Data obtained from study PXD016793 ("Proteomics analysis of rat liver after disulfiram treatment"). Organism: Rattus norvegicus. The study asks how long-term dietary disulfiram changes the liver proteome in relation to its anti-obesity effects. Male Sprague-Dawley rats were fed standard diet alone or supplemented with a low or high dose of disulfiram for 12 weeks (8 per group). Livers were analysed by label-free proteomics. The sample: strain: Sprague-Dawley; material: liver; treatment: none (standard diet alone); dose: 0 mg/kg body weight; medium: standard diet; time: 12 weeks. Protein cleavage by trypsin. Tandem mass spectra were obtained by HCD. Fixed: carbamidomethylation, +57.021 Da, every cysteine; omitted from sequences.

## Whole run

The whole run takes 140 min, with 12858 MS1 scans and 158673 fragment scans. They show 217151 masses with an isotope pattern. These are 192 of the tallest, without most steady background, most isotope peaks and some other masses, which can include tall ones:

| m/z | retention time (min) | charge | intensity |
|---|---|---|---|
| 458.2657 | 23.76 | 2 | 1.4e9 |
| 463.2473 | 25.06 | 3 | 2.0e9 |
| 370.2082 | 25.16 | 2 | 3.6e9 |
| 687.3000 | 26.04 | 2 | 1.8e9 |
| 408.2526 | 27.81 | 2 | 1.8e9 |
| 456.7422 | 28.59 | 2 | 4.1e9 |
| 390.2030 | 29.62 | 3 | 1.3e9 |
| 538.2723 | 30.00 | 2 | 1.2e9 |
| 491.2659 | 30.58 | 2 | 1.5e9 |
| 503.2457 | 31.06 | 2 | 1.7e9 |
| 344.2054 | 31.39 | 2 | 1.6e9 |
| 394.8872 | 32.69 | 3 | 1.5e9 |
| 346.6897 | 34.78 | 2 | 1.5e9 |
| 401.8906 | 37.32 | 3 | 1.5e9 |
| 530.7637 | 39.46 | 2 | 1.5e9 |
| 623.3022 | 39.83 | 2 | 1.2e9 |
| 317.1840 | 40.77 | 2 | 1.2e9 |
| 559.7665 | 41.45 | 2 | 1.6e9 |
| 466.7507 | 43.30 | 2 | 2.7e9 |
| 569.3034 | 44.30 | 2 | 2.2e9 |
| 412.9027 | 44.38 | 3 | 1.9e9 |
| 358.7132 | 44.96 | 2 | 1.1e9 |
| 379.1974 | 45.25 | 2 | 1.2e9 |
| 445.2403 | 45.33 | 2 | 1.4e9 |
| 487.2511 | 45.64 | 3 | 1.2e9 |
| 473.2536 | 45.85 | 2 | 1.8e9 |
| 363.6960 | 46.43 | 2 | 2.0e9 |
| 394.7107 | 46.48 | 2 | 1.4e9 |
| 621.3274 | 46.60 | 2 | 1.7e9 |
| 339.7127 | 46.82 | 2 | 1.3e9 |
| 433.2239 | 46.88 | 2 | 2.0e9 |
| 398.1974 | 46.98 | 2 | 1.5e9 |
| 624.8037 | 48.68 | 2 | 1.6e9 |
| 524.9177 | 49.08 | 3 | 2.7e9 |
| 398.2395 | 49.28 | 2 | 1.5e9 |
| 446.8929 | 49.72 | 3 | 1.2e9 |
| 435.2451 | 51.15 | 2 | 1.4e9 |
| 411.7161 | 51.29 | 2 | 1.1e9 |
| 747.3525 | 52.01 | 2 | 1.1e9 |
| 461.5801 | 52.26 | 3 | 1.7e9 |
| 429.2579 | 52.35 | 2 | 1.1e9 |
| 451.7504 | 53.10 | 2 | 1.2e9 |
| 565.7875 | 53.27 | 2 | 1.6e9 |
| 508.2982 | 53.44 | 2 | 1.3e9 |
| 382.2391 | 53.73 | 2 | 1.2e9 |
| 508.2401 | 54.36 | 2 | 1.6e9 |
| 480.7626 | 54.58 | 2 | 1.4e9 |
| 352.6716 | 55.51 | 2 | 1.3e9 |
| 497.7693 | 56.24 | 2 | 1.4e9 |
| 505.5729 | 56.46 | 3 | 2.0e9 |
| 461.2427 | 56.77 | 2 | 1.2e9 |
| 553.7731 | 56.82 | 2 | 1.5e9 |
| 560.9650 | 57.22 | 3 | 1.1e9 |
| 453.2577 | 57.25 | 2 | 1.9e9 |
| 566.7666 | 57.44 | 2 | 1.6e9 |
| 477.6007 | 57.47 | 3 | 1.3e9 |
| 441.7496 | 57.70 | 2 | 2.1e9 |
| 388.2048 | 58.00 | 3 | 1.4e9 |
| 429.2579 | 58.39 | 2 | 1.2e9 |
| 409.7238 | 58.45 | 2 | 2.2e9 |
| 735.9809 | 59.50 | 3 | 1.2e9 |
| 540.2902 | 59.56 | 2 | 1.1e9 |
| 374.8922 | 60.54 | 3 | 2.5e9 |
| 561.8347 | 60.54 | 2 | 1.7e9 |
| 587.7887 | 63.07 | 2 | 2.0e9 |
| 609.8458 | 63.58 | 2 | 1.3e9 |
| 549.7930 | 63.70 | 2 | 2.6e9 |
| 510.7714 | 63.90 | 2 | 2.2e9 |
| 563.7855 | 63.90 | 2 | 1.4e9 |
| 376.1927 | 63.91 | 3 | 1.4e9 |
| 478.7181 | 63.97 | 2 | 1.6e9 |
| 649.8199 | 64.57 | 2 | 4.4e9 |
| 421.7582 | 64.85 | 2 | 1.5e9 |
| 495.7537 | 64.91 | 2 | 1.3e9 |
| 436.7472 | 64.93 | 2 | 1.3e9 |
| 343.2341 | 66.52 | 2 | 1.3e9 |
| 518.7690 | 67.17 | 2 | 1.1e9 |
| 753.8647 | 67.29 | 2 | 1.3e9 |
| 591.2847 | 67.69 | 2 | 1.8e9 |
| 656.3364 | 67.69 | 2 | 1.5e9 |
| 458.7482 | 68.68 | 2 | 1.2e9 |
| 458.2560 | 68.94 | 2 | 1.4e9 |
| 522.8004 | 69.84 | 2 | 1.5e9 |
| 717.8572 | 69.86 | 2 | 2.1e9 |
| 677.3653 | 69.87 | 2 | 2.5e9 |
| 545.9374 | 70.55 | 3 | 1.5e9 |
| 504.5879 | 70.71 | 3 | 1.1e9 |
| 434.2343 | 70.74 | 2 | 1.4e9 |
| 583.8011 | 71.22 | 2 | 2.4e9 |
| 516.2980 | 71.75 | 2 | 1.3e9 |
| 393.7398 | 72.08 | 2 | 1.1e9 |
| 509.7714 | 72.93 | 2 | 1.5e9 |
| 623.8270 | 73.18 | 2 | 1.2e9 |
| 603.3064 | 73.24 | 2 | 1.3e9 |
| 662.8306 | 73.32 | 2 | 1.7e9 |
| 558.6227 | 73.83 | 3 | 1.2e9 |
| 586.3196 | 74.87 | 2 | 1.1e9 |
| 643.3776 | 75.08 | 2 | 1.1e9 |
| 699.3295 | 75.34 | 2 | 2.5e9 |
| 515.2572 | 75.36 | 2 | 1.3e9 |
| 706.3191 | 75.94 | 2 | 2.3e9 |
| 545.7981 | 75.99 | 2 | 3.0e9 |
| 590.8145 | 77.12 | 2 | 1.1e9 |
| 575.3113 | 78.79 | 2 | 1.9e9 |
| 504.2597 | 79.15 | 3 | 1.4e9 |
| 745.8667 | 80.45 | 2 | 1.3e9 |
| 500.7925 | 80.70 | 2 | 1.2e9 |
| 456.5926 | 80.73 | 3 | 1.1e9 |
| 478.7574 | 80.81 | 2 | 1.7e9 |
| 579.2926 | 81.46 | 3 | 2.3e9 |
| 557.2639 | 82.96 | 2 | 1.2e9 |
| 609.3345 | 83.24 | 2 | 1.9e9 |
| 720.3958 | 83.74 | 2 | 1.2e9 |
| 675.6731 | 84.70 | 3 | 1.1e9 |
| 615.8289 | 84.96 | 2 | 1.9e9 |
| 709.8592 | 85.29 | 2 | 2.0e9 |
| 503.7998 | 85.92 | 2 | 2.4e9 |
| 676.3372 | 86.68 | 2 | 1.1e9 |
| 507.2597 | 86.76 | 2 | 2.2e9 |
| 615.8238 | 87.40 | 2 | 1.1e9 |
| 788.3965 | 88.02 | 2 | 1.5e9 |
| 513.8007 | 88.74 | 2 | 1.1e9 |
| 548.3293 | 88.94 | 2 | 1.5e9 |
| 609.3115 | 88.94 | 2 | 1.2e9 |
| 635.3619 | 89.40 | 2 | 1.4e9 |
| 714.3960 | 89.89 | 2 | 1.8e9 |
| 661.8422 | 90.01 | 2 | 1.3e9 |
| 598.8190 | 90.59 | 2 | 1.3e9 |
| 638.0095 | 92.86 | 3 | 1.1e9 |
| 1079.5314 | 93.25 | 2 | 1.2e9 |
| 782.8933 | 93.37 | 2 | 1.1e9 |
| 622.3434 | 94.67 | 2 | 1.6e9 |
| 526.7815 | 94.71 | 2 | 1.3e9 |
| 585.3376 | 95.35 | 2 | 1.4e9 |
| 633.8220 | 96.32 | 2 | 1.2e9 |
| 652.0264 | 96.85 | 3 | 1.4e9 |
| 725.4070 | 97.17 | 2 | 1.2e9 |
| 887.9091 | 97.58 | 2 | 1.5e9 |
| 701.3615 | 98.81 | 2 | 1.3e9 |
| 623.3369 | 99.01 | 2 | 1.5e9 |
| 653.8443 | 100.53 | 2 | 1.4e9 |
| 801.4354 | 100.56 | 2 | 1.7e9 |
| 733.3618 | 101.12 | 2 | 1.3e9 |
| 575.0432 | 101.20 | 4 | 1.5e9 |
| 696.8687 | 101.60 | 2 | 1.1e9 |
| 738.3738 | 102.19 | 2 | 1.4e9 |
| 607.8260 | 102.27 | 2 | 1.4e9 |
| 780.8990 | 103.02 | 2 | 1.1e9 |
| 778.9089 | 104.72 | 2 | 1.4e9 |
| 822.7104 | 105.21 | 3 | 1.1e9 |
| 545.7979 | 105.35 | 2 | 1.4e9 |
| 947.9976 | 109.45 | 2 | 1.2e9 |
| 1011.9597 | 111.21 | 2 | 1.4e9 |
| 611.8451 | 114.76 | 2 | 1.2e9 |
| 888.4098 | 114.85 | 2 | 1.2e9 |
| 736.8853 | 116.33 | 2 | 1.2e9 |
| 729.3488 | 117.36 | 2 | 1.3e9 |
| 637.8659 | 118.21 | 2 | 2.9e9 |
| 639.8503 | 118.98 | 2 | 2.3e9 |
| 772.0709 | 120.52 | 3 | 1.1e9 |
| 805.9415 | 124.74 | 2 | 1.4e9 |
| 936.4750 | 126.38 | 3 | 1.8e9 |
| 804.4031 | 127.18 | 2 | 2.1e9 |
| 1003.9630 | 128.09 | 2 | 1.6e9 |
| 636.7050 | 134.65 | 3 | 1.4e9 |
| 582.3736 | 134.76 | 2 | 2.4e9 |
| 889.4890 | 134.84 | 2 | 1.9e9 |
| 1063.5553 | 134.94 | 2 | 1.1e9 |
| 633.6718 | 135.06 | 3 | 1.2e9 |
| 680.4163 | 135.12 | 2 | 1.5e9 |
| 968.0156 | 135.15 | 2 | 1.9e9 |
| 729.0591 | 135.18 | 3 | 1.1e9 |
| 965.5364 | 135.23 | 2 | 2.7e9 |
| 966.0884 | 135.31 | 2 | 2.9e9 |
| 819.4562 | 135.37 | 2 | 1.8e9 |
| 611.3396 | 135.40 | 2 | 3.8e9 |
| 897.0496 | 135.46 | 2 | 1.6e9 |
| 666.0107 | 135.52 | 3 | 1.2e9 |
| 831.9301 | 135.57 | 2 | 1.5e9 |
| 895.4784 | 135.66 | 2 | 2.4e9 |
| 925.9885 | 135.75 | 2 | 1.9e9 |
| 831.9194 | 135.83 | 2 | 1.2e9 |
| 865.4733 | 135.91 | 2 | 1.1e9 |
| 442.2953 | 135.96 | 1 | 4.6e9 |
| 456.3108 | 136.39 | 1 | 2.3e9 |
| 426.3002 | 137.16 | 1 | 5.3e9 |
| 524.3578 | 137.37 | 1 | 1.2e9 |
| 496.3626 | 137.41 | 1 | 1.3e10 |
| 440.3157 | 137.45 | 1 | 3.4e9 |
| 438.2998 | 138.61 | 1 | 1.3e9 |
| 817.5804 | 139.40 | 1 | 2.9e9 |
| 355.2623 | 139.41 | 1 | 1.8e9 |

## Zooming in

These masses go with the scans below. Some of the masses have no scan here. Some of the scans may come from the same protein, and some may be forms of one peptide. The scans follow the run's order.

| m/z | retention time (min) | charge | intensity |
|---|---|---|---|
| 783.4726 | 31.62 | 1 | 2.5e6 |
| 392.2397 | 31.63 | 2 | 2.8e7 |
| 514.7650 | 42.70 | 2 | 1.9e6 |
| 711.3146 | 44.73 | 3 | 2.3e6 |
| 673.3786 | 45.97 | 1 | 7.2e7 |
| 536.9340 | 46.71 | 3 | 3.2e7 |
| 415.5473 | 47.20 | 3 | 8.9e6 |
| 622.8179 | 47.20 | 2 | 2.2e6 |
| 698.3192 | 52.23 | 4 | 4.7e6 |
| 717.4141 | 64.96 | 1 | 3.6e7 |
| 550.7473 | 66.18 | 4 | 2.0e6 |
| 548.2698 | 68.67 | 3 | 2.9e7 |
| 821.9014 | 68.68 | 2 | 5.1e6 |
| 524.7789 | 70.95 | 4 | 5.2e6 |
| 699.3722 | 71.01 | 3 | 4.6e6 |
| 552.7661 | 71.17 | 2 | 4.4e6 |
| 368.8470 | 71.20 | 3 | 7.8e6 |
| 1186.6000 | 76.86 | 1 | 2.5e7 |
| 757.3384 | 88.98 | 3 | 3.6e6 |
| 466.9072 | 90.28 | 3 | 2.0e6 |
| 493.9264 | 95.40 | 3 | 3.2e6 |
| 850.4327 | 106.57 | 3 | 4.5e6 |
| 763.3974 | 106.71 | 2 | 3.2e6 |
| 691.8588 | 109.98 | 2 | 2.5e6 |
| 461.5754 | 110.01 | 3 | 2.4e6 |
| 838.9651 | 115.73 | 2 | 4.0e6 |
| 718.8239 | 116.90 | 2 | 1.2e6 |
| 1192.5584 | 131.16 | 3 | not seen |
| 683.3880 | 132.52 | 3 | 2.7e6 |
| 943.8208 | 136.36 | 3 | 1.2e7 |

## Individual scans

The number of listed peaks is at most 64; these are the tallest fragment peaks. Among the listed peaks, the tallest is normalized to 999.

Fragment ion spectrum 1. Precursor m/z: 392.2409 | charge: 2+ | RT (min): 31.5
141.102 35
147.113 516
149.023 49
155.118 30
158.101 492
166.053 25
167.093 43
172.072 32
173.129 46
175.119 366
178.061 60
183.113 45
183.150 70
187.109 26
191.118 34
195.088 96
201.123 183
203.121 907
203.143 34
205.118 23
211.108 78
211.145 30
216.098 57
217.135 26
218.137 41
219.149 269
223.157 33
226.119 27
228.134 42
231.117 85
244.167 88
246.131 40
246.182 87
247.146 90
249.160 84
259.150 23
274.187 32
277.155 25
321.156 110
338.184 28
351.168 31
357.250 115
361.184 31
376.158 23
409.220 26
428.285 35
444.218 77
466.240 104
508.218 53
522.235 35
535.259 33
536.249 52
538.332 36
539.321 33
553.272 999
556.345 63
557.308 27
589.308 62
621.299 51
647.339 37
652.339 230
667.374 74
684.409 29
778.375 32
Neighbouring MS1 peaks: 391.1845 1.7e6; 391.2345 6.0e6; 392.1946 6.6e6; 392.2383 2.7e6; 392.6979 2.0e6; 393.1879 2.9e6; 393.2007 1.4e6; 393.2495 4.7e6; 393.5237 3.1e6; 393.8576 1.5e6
Assigned peaks:
y(1) +K 147.113
y(3) +PI 357.250
y(4) +A 428.285
y(5) +Q 556.345
y(6) +Q 684.409
b(2) +VQ 228.134
y(5)-NH3 539.321
y(6)-NH3 667.374
b(2)-NH3 211.108
b(3)-H2O 338.184
b(4)-H2O 409.220
Candidate: VQQAPIK (almost certain)

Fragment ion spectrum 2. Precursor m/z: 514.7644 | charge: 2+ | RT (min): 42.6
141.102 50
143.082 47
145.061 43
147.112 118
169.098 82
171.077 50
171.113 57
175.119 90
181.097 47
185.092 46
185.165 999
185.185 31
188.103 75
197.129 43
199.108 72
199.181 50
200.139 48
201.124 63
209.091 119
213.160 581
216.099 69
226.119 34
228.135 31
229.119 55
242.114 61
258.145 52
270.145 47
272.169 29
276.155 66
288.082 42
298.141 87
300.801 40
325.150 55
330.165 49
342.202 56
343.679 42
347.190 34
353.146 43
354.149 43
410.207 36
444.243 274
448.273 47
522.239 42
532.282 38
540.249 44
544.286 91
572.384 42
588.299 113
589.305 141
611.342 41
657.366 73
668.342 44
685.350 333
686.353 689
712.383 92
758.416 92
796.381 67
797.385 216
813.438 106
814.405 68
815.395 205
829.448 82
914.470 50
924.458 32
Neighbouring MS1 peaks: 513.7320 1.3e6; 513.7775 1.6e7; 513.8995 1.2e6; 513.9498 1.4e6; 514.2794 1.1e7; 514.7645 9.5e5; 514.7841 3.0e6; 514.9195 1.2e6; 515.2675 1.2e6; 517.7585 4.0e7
Assigned peaks:
y(1) +K 147.112
y(4) +TSL 448.273
y(5) +Y 611.342
y(6) +T 712.383
y(7) +T 813.438
y(8) +T 914.470
b(2) +NT 216.099
a(2) 188.103
Candidate: NTTTYTSLK (highly likely)

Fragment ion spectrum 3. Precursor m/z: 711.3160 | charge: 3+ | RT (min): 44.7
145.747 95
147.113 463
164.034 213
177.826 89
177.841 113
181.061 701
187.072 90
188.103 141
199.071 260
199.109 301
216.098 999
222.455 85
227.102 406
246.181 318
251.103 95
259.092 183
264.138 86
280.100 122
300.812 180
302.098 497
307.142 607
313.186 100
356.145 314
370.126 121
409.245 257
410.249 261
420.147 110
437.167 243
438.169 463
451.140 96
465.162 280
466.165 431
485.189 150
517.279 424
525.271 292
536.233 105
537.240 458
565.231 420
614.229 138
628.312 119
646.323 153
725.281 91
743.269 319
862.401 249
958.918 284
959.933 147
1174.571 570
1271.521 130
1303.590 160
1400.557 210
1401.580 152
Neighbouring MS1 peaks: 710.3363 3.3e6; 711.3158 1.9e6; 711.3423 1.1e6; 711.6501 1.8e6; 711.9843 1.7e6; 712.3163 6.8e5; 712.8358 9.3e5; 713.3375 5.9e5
Assigned peaks:
y(1) +K 147.113
y(2) +C 307.142
y(4) +PI 517.279
y(5) +E 646.323
y(7) +TD 862.401
y(10) +PSK 1174.571
y(16)++ 958.918
b(2) +SQ 216.098
y(5)-H2O 628.312
b(2)-NH3 199.071
a(2) 188.103
int PSK 313.186
int PEE 356.145
int PEEE 485.189
int PEEEE 614.229
int PEEEEE 743.269
Candidate: SQPEEEEEPSKTDEPICK (highly likely)

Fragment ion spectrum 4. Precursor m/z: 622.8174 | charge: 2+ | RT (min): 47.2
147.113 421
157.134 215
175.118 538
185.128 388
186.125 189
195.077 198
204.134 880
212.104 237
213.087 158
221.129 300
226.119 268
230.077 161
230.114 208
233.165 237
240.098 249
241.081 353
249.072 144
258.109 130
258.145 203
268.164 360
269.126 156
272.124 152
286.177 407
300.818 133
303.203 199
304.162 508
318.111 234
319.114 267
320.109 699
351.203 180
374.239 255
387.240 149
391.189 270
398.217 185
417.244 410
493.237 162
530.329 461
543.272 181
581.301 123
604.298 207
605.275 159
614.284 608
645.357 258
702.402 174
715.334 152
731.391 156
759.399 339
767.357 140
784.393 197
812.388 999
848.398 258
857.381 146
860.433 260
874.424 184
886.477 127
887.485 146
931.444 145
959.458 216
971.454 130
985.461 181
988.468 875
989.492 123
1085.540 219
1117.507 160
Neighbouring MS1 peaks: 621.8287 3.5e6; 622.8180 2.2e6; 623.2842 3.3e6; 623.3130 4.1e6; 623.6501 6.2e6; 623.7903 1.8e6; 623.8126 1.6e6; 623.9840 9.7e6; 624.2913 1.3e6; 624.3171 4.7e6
Assigned peaks:
y(1) +K 147.113
y(3) +NH 398.217
y(6) +STE 715.334
y(7) +P 812.388
y(8) +F 959.458
b(2) +LA 185.128
b(3) +T 286.177
b(3)-H2O 268.164
a(2) 157.134
Candidate: LATFPSTENHK (almost certain)
Probably co-isolated: QEGGDNDLIER (2+), giving y(1) 175.118, b(2) 258.109, y(2) 304.162, y(3) 417.244, y(4) 530.329, y(5) 645.357, y(6) 759.399, y(7) 874.424, y(8) 931.444, y(9) 988.468, y(10) 1117.507

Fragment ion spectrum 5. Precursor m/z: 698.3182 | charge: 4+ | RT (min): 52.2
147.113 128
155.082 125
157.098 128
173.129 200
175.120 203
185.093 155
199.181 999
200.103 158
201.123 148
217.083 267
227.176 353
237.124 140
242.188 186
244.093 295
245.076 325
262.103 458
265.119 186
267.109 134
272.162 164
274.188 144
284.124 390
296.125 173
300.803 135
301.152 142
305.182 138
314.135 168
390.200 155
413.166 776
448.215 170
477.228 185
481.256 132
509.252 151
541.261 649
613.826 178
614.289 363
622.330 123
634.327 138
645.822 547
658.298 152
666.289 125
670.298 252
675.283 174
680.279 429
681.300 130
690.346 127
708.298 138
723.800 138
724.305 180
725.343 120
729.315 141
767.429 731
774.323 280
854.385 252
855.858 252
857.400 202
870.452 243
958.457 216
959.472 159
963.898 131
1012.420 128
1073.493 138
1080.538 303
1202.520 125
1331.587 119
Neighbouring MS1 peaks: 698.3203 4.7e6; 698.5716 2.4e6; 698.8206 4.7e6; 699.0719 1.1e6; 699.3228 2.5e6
Assigned peaks:
y(2) +QD 262.103
y(3) +K 390.200
y(4) +S 477.228
y(5) +H 614.289
y(6) +D 729.315
y(7) +K 857.400
y(8) +T 958.457
y(9) +D 1073.493
y(10) +E 1202.520
y(11) +E 1331.587
y(11)++ 666.289
y(12)++ +D 723.800
y(13)++ +T 774.323
y(14)++ +Y 855.858
y(16)++ +SE 963.898
y(17)++ +P 1012.420
y(17)+++ 675.283
b(2) +LL 227.176
b(7) 767.429
b(10) +PSE 1080.538
y(2)-H2O 244.093
y(2)-NH3 245.076
a(2) 199.181
int PG 155.082
int PS-CO 157.098
int PS 185.093
int SE 217.083
int YT-CO 237.124
int LK 242.188
int YT 265.119
int PGE 284.124
int EPS-H2O 296.125
int EPS 314.135
int PGEE 413.166
y(12)++ isotope 724.305
Candidate: LLKPGEEPSEYTDEEDTKDHSKQD (almost certain)

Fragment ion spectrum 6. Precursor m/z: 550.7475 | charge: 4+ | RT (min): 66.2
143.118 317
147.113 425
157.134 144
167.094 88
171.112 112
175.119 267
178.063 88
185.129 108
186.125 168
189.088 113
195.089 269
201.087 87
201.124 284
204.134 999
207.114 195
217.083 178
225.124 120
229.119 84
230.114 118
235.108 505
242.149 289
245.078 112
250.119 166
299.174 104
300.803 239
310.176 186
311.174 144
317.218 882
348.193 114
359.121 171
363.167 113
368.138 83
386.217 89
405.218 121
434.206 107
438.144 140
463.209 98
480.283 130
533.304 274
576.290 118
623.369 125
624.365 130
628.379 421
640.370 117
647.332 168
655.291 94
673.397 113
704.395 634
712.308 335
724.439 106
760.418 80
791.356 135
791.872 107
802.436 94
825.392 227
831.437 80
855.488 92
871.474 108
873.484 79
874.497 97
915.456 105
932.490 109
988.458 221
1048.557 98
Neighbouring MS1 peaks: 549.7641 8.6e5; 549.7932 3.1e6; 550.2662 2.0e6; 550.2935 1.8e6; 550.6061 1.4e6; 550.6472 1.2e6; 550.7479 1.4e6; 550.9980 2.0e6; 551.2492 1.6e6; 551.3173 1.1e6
Assigned peaks:
y(1) +K 147.113
y(2) +Y 310.176
y(5) +GCQ 655.291
y(6) +G 712.308
y(7) +L 825.392
y(8) +Y 988.458
y(14)++ 791.356
a(2) 250.119
Candidate: NYGHFPGTNSHYLGGCQYK (highly likely)

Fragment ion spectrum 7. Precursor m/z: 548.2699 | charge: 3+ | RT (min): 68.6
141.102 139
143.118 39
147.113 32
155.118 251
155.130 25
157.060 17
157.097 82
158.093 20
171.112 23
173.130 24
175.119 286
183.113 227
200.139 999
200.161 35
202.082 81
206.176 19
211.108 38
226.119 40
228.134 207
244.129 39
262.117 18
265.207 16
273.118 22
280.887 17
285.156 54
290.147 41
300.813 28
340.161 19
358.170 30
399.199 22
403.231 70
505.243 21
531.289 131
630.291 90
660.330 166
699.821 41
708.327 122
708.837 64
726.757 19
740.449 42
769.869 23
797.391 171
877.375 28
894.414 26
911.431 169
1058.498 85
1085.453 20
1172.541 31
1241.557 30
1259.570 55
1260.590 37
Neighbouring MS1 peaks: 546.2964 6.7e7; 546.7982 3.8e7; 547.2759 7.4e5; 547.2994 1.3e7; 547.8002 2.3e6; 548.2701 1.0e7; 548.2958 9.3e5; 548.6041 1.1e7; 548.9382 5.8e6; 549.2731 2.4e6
Assigned peaks:
y(1) +R 175.119
y(2) +D 290.147
y(3) +L 403.231
y(4) +Q 531.289
y(5) +E 660.330
y(6) +H 797.391
y(6)++ 399.199
y(7) +N 911.431
y(8) +F 1058.498
y(9) +N 1172.541
y(10) +S 1259.570
y(10)++ 630.291
b(2) +NI 228.134
b(3) +G 285.156
y(1)-NH3 158.093
y(2)-NH3 273.118
y(7)-NH3 894.414
y(10)-H2O 1241.557
y(12)-NH3++ 699.821
b(2)-NH3 211.108
a(2) 200.139
int IG-CO 143.118
int GV 157.097
int IG 171.112
int SN 202.082
int GVS-H2O 226.119
int GVS 244.129
int NF 262.117
int GVSN 358.170
Candidate: NIGVSNFNHEQLDR (almost certain)

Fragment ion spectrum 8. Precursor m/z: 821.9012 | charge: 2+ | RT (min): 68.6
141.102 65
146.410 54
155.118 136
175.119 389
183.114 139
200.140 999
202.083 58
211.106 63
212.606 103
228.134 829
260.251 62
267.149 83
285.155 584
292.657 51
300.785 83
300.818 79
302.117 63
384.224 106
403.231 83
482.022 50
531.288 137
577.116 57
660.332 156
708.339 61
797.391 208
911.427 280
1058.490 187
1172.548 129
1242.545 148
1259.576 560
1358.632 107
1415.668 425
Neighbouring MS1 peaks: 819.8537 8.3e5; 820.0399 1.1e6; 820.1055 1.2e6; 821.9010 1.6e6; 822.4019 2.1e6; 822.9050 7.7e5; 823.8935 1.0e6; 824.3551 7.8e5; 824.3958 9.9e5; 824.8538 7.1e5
The same neutral mass as scan 7, at another charge and at about the same time. Recurring here: scan 7's y(3), y(4), y(5), y(6), y(7), y(8), y(9) and y(10).
Assigned peaks:
y(1) +R 175.119
y(3) +LD 403.231
y(4) +Q 531.288
y(5) +E 660.332
y(6) +H 797.391
y(7) +N 911.427
y(8) +F 1058.490
y(9) +N 1172.548
y(10) +S 1259.576
y(11) +V 1358.632
y(12) +G 1415.668
y(12)++ 708.339
b(2) +NI 228.134
b(3) +G 285.155
b(4) +V 384.224
y(10)-NH3 1242.545
b(2)-NH3 211.106
b(3)-H2O 267.149
a(2) 200.140
int SN 202.083
Candidate: NIGVSNFNHEQLDR (almost certain)

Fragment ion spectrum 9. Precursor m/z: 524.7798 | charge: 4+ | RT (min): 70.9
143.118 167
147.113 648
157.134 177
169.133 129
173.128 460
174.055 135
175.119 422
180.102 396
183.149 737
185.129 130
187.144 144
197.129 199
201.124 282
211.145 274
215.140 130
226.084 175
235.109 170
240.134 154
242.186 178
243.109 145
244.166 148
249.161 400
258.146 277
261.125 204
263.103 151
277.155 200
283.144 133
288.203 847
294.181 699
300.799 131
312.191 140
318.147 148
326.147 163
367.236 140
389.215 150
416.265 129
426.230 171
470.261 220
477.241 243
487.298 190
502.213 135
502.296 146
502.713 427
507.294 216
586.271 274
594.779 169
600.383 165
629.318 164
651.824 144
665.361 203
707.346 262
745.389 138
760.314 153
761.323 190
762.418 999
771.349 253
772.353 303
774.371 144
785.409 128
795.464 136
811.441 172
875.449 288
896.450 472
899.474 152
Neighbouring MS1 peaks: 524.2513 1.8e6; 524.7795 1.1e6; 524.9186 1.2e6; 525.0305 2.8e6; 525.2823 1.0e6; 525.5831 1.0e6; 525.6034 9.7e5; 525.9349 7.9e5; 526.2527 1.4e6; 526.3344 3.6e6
Assigned peaks:
y(1) +K 147.113
y(3) +NQ 389.215
y(4) +L 502.296
y(5) +Y 665.361
y(6) +P 762.418
y(7) +H 899.474
y(9)++ +EC 594.779
y(11)+++ +QI 477.241
b(2) +IK 242.186
b(7) 795.464
y(2)-NH3 258.146
y(6)-NH3 745.389
y(9)-NH3++ 586.271
int PIT-H2O 294.181
int PIT 312.191
Candidate: IKPITNQIECHPYLNQK (almost certain)

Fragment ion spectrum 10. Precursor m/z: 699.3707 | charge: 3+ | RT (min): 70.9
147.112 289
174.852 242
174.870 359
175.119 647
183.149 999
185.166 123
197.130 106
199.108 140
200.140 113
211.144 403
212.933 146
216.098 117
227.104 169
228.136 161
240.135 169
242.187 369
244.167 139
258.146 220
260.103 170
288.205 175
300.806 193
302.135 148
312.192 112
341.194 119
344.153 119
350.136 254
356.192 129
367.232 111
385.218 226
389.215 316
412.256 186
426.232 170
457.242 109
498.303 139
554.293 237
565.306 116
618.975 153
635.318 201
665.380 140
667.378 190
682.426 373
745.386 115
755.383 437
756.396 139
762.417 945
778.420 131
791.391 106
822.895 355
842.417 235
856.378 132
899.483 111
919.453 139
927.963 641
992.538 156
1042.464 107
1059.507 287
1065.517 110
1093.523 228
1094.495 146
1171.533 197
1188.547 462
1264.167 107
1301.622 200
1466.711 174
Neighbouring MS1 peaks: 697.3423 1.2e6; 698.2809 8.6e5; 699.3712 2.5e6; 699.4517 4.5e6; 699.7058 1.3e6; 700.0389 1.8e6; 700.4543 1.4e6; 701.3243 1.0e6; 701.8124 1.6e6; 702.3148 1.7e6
The same neutral mass as scan 9, at another charge and at about the same time. Recurring here: scan 9's b(2), y(1), y(3), y(6) and y(7).
Assigned peaks:
y(1) +K 147.112
y(3) +NQ 389.215
y(6) +PYL 762.417
y(7) +H 899.483
y(8) +C 1059.507
y(9) +E 1188.547
y(10) +I 1301.622
y(13)++ +TNQ 822.895
y(15)++ +PI 927.963
y(15)+++ 618.975
b(2) +IK 242.187
y(2)-NH3 258.146
y(6)-NH3 745.386
y(9)-NH3 1171.533
y(15)-NH3++ 919.453
int PIT 312.192
int NQI 356.192
int PITN 426.232
int ITNQ 457.242
int PITNQ 554.293
int PITNQI 667.378
Candidate: IKPITNQIECHPYLNQK (almost certain)

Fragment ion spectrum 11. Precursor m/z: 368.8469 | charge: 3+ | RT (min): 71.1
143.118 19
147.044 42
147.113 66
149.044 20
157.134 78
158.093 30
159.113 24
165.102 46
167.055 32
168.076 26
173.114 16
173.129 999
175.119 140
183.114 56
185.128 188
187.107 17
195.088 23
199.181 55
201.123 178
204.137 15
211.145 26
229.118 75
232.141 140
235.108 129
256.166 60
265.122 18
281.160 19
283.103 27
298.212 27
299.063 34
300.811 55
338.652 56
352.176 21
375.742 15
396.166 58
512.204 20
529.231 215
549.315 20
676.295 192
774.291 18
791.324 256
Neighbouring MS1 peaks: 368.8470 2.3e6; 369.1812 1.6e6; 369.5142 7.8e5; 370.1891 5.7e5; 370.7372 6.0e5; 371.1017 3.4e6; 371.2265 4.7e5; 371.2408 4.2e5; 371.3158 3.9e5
Assigned peaks:
y(1) +R 175.119
y(2) +G 232.141
y(4) +CH 529.231
y(4)++ 265.122
y(5) +F 676.295
y(5)++ 338.652
y(6) +D 791.324
y(6)++ 396.166
b(2) +SL 201.123
y(1)-NH3 158.093
y(3)-NH3 352.176
y(4)-NH3 512.204
y(6)-NH3 774.291
b(2)-H2O 183.114
a(2) 173.129
int HG 195.088
int ID 229.118
Candidate: SLIDFCHGR (almost certain)

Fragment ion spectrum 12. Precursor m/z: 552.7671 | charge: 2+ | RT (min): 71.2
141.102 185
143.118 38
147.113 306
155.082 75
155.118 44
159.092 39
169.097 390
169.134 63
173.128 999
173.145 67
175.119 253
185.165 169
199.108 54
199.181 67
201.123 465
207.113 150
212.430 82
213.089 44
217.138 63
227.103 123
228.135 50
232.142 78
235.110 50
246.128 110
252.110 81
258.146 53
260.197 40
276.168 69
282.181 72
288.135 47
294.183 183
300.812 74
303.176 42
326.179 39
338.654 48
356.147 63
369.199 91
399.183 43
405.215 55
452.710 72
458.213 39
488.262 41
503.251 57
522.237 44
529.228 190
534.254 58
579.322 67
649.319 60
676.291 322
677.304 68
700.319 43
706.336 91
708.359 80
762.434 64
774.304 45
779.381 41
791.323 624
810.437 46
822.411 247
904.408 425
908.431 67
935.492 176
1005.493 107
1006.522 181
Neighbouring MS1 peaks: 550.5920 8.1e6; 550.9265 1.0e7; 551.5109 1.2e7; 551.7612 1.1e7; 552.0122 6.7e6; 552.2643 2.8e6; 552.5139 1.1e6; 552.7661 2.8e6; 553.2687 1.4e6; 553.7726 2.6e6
The same neutral mass as scan 11, at another charge and at about the same time. Shared peaks include scan 11's b(2), y(1), y(2), y(4), y(5), y(5)++ and y(6).
Assigned peaks:
y(1) +R 175.119
y(2) +G 232.142
y(3) +H 369.199
y(4) +C 529.228
y(5) +F 676.291
y(5)++ 338.654
y(6) +D 791.323
y(7) +I 904.408
y(7)++ 452.710
b(2) +SL 201.123
y(6)-NH3 774.304
a(2) 173.128
Candidate: SLIDFCHGR (almost certain)

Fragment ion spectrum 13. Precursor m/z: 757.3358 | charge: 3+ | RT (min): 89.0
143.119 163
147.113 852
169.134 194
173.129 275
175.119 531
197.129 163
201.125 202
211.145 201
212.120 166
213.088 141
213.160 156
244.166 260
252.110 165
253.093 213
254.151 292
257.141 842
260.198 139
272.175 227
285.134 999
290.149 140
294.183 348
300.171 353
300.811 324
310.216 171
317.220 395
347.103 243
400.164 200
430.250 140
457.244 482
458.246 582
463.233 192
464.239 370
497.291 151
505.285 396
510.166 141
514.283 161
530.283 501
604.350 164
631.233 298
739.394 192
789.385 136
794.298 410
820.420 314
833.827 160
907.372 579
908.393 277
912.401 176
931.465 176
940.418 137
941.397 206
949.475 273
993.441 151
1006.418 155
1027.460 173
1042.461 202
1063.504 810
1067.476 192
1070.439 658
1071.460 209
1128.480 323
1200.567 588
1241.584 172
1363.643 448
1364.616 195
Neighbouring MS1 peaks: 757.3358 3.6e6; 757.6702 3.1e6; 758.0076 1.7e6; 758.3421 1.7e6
Assigned peaks:
y(1) +K 147.113
y(2) +I 260.198
y(3) +G 317.220
y(5) +GM 505.285
y(6) +V 604.350
y(8) +SE 820.420
y(9) +E 949.475
y(10) +N 1063.504
y(11) +H 1200.567
y(12) +Y 1363.643
y(17)++ 993.441
b(2) +HF 285.134
b(3) +D 400.164
b(5) +CA 631.233
b(6) +Y 794.298
b(7) +L 907.372
b(8) +Y 1070.439
b(13)++ 833.827
y(4)-H2O 430.250
y(9)-H2O 931.465
a(2) 257.141
int HN 252.110
int DCA 347.103
int DCAY 510.166
Candidate: HFDCAYLYHNESEVGMGIK (almost certain)

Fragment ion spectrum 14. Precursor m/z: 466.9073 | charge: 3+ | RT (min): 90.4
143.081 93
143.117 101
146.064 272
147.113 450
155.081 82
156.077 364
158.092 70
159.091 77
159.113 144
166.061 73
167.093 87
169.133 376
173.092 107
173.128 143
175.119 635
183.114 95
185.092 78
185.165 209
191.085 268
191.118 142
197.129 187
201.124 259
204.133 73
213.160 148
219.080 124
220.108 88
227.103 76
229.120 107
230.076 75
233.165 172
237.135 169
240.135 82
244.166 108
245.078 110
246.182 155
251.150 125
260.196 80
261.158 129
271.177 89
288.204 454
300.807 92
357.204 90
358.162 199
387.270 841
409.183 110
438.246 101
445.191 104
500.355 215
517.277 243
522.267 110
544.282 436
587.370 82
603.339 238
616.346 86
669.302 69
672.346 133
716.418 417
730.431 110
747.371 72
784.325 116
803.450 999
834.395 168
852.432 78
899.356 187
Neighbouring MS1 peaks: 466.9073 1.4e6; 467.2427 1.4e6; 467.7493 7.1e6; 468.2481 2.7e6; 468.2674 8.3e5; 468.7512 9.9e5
Assigned peaks:
y(1) +R 175.119
y(2) +I 288.204
y(3) +V 387.270
y(4) +I 500.355
b(4) 409.183
b(5) +L 522.267
b(6) +M[Oxidation] 669.302
b(7) +D 784.325
b(8) +D 899.356
y(1)-NH3 158.092
y(2)-NH3 271.177
Candidate: DGVHLM[Oxidation]DDIVIR (almost certain)

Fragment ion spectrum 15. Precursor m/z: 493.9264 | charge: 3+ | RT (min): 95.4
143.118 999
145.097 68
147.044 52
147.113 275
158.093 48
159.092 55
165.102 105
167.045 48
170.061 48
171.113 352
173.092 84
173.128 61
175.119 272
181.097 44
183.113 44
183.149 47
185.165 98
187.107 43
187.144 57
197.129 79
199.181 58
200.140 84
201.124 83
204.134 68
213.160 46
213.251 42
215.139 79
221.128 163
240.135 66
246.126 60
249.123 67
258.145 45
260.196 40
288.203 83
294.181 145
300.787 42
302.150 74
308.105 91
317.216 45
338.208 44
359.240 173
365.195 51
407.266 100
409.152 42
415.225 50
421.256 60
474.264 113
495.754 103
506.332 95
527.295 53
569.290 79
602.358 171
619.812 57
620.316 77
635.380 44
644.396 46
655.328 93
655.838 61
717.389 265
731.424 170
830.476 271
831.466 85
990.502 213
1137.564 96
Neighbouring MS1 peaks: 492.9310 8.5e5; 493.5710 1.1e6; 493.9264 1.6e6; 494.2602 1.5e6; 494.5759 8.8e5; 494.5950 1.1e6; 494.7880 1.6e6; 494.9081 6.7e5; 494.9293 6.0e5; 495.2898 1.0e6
Assigned peaks:
y(1) +R 175.119
y(2) +L 288.203
y(3) +A 359.240
y(4) +D 474.264
y(5) +K 602.358
y(6) +D 717.389
y(7) +L 830.476
y(8) +C 990.502
y(8)++ 495.754
y(9) +F 1137.564
y(9)++ 569.290
y(10)++ +T 619.812
y(11)++ +A 655.328
b(2) +GL 171.113
y(1)-NH3 158.093
a(2) 143.118
int AT-CO 145.097
int AT 173.092
int TF-CO 221.128
int TF 249.123
int FC 308.105
int TFC 409.152
y(10)++ isotope 620.316
Candidate: GLATFCLDKDALR (almost certain)
Probably co-isolated: SGLSDIVLGK (2+), giving y(1) 147.113, y(2) 204.134, b(3) 258.145, y(3) 317.216, y(6) 644.396, y(7) 731.424

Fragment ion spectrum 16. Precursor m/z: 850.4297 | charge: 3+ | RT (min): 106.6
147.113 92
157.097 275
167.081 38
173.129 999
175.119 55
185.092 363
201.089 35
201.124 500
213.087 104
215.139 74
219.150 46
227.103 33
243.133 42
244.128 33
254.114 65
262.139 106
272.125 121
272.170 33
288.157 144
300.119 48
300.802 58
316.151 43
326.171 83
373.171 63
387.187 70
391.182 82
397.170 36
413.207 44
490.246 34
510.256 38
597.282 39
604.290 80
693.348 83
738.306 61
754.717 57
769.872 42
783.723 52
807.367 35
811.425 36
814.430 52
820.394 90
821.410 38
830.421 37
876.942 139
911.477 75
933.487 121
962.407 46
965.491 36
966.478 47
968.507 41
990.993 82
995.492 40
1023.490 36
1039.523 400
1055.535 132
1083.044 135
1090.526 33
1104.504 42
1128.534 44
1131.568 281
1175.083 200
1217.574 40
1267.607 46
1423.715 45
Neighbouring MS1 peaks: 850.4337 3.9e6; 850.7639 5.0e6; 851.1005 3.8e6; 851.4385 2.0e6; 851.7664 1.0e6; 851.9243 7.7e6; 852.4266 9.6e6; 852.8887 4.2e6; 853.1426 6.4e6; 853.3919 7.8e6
Assigned peaks:
y(1) +K 147.113
y(2) +D 262.139
y(3) +E 391.182
y(4) +V 490.246
y(5) +N 604.290
y(7) +PL 814.430
y(8) +P 911.477
y(9) +G 968.507
y(10) +S 1055.535
y(12) +PD 1267.607
y(13) +R 1423.715
y(14)++ +D 769.872
y(15)++ +T 820.394
y(16)++ +L 876.942
y(17)++ +I 933.487
y(18)++ +D 990.993
y(19)++ +P 1039.523
y(20)++ +S 1083.044
y(21)++ +P 1131.568
y(21)+++ 754.717
y(22)++ +S 1175.083
y(22)+++ 783.723
b(2) +SI 201.124
b(3) +S 288.157
y(2)-H2O 244.128
y(3)-H2O 373.171
a(2) 173.129
int SP-CO 157.097
int SP-H2O 167.081
int SP 185.092
int PD 213.087
int LT 215.139
int SPS-H2O 254.114
int SPS 272.125
int SPD 300.119
int PDI 326.171
int PSPD 397.170
int PSPDI 510.256
Candidate: SISPSPDILTDRPDSGPPLNVEDK (almost certain)

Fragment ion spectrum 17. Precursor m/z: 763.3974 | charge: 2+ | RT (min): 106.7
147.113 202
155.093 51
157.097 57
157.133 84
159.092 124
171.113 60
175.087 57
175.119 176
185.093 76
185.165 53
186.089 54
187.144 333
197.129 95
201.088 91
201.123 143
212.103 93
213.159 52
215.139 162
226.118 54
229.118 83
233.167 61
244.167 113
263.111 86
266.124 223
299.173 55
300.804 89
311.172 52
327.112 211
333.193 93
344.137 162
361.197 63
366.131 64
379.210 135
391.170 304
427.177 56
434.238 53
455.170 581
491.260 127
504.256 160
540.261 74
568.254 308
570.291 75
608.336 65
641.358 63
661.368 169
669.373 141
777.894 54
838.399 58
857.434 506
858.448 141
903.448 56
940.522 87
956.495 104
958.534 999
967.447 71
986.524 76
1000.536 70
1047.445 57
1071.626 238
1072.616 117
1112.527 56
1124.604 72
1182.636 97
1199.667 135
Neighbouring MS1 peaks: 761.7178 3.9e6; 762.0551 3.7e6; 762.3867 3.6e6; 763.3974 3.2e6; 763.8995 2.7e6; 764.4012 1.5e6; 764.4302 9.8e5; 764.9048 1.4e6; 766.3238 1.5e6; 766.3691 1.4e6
Assigned peaks:
y(1) +K 147.113
y(2) +W 333.193
y(3) +T 434.238
y(4) +G 491.260
y(6) +GL 661.368
y(9) +PTV 958.534
y(10) +I 1071.626
y(11) +Q 1199.667
b(2) +[Acetyl]-M[Oxidation]H 327.112
b(3) +Q 455.170
b(4) +I 568.254
y(9)-H2O 940.522
y(11)-NH3 1182.636
b(2)-CH4SO 263.111
b(3)-CH4SO 391.170
b(4)-CH4SO 504.256
b(8)-CH4SO 858.448
a(3) 427.177
a(4) 540.261
int VG 157.097
int GL 171.113
int TV 201.123
int HQ 266.124
int HQI 379.210
W immonium 159.092
Candidate: [Acetyl]-M[Oxidation]HQIPTVGLGTWK (almost certain)

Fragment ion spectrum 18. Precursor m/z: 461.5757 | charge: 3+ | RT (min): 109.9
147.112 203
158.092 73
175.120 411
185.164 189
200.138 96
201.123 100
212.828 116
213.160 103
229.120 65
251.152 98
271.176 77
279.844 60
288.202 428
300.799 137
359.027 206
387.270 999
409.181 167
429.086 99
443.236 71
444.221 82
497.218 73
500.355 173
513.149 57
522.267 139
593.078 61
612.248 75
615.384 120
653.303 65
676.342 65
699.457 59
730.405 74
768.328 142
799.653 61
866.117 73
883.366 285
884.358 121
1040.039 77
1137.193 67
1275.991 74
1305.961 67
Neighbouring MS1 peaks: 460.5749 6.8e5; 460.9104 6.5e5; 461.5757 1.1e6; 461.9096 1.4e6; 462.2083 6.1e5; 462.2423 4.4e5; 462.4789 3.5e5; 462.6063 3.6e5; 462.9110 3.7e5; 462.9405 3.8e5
Against scan 14, the neutral mass is about 15.99 Da lighter. Recurring here: scan 14's b(4), b(5), y(1), y(2), y(3) and y(4). Moved by the same mass: scan 14's b(6) to 653.303, b(7) to 768.328, b(8) to 883.366.
Assigned peaks:
y(1) +R 175.120
y(2) +I 288.202
y(3) +V 387.270
y(4) +I 500.355
y(5) +D 615.384
y(6) +D 730.405
b(4) 409.181
b(5) +L 522.267
b(6) +M 653.303
b(7) +D 768.328
b(8) +D 883.366
y(1)-NH3 158.092
y(2)-NH3 271.176
int IV-CO 185.164
int IV 213.160
int HLMD 497.218
Candidate: DGVHLMDDIVIR (almost certain)

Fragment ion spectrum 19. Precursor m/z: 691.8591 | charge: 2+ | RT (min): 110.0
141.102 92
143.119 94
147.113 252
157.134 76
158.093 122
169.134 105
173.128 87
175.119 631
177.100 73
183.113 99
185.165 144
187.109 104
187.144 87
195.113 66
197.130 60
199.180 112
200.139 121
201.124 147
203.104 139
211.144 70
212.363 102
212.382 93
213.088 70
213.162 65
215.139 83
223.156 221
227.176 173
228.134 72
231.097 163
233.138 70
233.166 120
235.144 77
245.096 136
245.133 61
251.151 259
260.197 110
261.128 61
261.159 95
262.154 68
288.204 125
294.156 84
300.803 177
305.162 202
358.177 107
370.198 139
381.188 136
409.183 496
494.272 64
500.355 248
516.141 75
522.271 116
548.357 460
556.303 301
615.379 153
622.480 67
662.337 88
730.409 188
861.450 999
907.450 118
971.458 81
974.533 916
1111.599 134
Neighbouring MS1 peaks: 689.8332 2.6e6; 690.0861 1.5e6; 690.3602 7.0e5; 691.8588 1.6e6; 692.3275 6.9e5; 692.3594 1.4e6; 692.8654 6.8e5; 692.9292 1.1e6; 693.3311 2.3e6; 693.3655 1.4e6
The same neutral mass as scan 18, in a different charge state and at about the same time. Recurring here: that scan's b(4), b(5), y(1), y(2), y(4), y(5) and y(6).
Assigned peaks:
y(1) +R 175.119
y(2) +I 288.204
y(4) +IV 500.355
y(5) +D 615.379
y(6) +D 730.409
y(7) +M 861.450
y(8) +L 974.533
y(9) +H 1111.599
y(9)++ 556.303
b(4) 409.183
b(5) +L 522.271
y(1)-NH3 158.093
a(4) 381.188
a(5) 494.272
int IV-CO 185.165
int IV 213.162
int HL-CO 223.156
int LM 245.133
int HL 251.151
int GVH 294.156
Candidate: DGVHLMDDIVIR (almost certain)

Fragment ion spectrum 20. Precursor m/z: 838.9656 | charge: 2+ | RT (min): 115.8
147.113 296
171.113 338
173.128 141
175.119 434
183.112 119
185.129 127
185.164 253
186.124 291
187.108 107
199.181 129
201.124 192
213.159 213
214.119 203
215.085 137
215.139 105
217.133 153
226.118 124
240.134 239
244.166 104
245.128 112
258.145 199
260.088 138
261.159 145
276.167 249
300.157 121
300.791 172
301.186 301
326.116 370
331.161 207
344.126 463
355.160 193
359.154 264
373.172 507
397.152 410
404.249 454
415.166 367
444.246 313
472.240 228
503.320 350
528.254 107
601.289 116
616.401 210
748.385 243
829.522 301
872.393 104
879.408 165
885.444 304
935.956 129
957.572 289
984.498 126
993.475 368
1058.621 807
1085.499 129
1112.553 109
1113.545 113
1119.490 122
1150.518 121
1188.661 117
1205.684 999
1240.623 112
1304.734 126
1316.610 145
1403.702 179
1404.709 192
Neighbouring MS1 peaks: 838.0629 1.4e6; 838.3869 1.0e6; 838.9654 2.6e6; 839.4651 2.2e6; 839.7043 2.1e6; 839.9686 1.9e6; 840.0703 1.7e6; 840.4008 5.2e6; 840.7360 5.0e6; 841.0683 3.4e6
Assigned peaks:
y(1) +K 147.113
y(4) +GTV 404.249
y(5) +V 503.320
y(6) +I 616.401
y(8) +NV 829.522
y(9) +Q 957.572
y(10) +T 1058.621
y(11) +F 1205.684
b(2) +LG 171.113
b(3) +S 258.145
b(4) +D 373.172
b(5) +V 472.240
y(11)-NH3 1188.661
b(3)-H2O 240.134
b(4)-H2O 355.160
b(6)-H2O 601.289
a(5) 444.246
int GSD 260.088
int GSDV 359.154
Candidate: LGSDVFTQNVIVGTVK (almost certain)

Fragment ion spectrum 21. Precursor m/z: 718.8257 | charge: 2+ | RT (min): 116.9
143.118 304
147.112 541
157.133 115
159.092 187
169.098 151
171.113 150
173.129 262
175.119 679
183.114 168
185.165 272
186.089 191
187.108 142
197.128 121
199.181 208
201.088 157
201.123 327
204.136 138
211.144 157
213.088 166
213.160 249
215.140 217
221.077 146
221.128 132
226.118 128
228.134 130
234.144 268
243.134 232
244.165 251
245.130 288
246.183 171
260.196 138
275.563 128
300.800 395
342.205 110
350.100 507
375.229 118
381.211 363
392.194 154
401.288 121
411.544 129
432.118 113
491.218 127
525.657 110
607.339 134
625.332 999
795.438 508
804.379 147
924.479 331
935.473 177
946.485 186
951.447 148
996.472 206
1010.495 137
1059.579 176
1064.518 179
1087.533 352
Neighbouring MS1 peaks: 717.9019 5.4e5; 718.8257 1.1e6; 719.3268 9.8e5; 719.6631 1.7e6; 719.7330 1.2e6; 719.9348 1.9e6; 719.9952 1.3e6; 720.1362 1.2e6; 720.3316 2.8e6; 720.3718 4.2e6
Assigned peaks:
y(1) +K 147.112
y(2) +S 234.144
y(3) +F 381.211
y(5) +PF 625.332
y(7) +GL 795.438
y(8) +E 924.479
y(9) +Y 1087.533
b(3) +SDM[Oxidation] 350.100
int PFF 392.194
Candidate: SDM[Oxidation]YEGLPFFSK (almost certain)

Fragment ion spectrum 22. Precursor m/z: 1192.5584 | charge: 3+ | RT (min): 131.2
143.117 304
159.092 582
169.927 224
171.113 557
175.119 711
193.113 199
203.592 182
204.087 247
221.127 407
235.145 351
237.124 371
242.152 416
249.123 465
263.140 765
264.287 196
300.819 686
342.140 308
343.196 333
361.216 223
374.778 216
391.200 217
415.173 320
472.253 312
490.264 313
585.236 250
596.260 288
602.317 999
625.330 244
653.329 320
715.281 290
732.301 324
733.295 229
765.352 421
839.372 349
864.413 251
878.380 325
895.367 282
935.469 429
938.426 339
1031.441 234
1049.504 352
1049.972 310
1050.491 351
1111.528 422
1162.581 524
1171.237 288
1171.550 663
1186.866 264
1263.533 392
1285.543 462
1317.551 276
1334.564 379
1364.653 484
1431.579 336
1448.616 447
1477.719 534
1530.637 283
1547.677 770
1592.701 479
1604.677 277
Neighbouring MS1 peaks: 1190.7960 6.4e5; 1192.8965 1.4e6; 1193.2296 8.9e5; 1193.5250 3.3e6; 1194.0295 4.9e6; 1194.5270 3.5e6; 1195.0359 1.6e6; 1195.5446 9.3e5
Assigned peaks:
y(1) +R 175.119
y(3) +SV 361.216
y(6) +QM[Oxidation]E 765.352
y(7) +V 864.413
y(8) +A 935.469
y(9) +N 1049.504
y(10) +L 1162.581
y(12) +SD 1364.653
y(13) +L 1477.719
b(2) +GL 171.113
b(3) +A 242.152
b(4) +T 343.196
b(5) +F 490.264
b(12)++ 653.329
b(18)++ 1049.972
y(4)-NH3++ 237.124
b(5)-H2O 472.253
a(2) 143.117
precursor-NH3+++ 1186.866
Candidate: GLATFCLDKDALRDEYDDLSDLNAVQM[Oxidation]ESVR (highly likely)
Probably co-isolated: VYINYYDM[Oxidation]NAANVGWNGSTFA (2+), giving b(2) 263.140, y(8) 839.372, b(10) 1263.533, b(11) 1334.564, b(12) 1448.616, b(13) 1547.677

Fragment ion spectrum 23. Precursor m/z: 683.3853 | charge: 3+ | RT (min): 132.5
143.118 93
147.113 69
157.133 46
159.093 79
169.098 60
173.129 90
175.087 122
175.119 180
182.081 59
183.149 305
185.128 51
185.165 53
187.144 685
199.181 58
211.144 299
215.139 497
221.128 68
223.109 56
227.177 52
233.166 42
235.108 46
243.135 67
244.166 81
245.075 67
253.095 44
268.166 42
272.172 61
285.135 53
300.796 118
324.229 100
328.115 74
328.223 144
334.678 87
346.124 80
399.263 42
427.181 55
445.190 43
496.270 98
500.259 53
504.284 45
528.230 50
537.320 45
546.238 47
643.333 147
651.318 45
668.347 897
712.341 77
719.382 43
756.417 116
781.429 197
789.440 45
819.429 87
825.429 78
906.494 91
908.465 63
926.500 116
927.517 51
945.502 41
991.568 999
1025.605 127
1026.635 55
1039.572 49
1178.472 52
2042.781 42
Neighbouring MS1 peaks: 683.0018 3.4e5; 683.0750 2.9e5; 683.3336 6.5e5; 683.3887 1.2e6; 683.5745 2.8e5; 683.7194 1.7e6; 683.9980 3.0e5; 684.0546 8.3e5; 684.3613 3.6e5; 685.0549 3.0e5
Assigned peaks:
y(1) +R 175.119
y(4) +STH 500.259
y(6) +PA 668.347
y(6)++ 334.678
y(7) +L 781.429
y(9) +PI 991.568
b(2) +TL 215.139
b(3) +L 328.223
b(4) +A 399.263
y(6)-NH3 651.318
b(8)-H2O 825.429
b(10)-H2O 1039.572
a(2) 187.144
int LA-CO 157.133
int PA 169.098
int IP-CO 183.149
int LA 185.128
int LL-CO 199.181
int IP 211.144
int LL 227.177
int DE 245.075
int IPI 324.229
int DET-H2O 328.115
int DET 346.124
int TVDE 445.190
Candidate: TLLATVDETIPILPASTHR (highly likely)

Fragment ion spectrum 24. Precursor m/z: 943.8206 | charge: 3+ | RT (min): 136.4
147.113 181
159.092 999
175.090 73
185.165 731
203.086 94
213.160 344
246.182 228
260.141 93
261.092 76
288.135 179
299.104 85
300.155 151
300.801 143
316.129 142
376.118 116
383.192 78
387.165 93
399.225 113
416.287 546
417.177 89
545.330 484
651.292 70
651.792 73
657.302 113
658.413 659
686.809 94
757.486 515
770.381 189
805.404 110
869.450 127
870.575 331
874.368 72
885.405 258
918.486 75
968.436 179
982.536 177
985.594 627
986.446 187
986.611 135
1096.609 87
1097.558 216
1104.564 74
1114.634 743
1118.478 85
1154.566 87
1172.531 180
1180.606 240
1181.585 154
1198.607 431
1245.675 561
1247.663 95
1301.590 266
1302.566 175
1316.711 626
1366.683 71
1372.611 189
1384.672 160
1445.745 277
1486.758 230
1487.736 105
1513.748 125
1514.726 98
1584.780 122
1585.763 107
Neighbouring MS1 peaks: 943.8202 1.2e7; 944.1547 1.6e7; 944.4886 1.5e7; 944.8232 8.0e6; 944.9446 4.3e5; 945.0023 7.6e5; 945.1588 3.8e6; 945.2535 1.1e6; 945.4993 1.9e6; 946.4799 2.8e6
Assigned peaks:
y(1) +K 147.113
y(2) +V 246.182
y(4) +GL 416.287
y(5) +E 545.330
y(6) +I 658.413
y(7) +V 757.486
y(8) +L 870.575
y(9) +D 985.594
y(10) +E 1114.634
y(11) +M 1245.675
y(12) +A 1316.711
y(13) +E 1445.745
b(2) +VI 213.160
b(8) 869.450
b(9) +L 982.536
b(10) +D 1097.558
b(11) +T 1198.607
b(14) +WEA 1584.780
b(11)-H2O 1180.606
b(12)-H2O 1366.683
a(2) 185.165
int AM-CO 175.090
int AM 203.086
int TW-CO 260.141
int ME 261.092
int TW 288.135
int IEG 300.155
int WE 316.129
int MED 376.118
int WEA 387.165
int VIEG 399.225
int TWE 417.177
int PSHTSF 657.302
W immonium 159.092
Candidate: VIPSHTSFLDTWEAMEDLVIEGLVK (almost certain)

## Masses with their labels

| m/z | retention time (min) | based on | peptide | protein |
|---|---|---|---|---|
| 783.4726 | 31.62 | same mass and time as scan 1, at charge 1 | VQQAPIK | Gamt |
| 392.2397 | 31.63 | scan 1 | VQQAPIK | Gamt |
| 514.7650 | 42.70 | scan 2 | NTTTYTSLK | Pnpla8 |
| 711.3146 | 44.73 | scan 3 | SQPEEEEEPSKTDEPICK | Pnpla8 |
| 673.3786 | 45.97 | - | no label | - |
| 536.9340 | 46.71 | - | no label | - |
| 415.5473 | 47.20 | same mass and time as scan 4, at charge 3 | LATFPSTENHK | Akr1e2 |
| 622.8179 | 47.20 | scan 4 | LATFPSTENHK | Akr1e2 |
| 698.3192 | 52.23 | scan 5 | LLKPGEEPSEYTDEEDTKDHSKQD | Pgrmc2 |
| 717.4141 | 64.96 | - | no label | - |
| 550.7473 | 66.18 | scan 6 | NYGHFPGTNSHYLGGCQYK | Pnpla8 |
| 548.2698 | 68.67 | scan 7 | NIGVSNFNHEQLDR | Akr1e2 |
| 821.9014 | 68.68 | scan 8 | NIGVSNFNHEQLDR | Akr1e2 |
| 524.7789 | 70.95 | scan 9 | IKPITNQIECHPYLNQK | Akr1e2 |
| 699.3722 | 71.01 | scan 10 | IKPITNQIECHPYLNQK | Akr1e2 |
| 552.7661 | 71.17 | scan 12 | SLIDFCHGR | Akr1e2 |
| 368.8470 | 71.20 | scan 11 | SLIDFCHGR | Akr1e2 |
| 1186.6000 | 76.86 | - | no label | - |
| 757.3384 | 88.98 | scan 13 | HFDCAYLYHNESEVGMGIK | Akr1e2 |
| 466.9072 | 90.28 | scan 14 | DGVHLM[Oxidation]DDIVIR | Akr1e2 |
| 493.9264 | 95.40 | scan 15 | GLATFCLDKDALR | Pgrmc2 |
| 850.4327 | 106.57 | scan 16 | SISPSPDILTDRPDSGPPLNVEDK | Pnpla8 |
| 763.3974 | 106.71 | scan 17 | [Acetyl]-M[Oxidation]HQIPTVGLGTWK | Akr1e2 |
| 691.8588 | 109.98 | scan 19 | DGVHLMDDIVIR | Akr1e2 |
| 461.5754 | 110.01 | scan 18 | DGVHLMDDIVIR | Akr1e2 |
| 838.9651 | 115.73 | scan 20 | LGSDVFTQNVIVGTVK | Pnpla8 |
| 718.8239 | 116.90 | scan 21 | SDM[Oxidation]YEGLPFFSK | Pnpla8 |
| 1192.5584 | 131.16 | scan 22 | GLATFCLDKDALRDEYDDLSDLNAVQM[Oxidation]ESVR | Pgrmc2 |
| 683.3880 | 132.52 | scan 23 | TLLATVDETIPILPASTHR | Ptk2 |
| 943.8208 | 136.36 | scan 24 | VIPSHTSFLDTWEAMEDLVIEGLVK | Akr1e2 |

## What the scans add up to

- Scans 2, 3, 6, 16, 20 and 21: 6 peptides of Calcium-independent phospholipase A2-gamma (Pnpla8, D3ZRC4). These scans cover residues 239-262, 313-330, 503-518, 576-594, 663-671 and 764-775 of its 776 residues.
- Scans 4, 7, 8, 9, 10, 11, 12, 13, 14, 17, 18, 19 and 24: 8 peptides of 1,5-anhydro-D-fructose reductase (Akr1e2, Q5U1Y4). These scans cover residues 1-13, 33-51, 122-160, 169-194, 209-220 and 283-293 of its 301 residues.
- Scans 5, 15 and 22: 3 peptides of Membrane-associated progesterone receptor component 2 (Pgrmc2, Q5XIU9). These scans cover residues 148-178 and 194-217 of its 217 residues.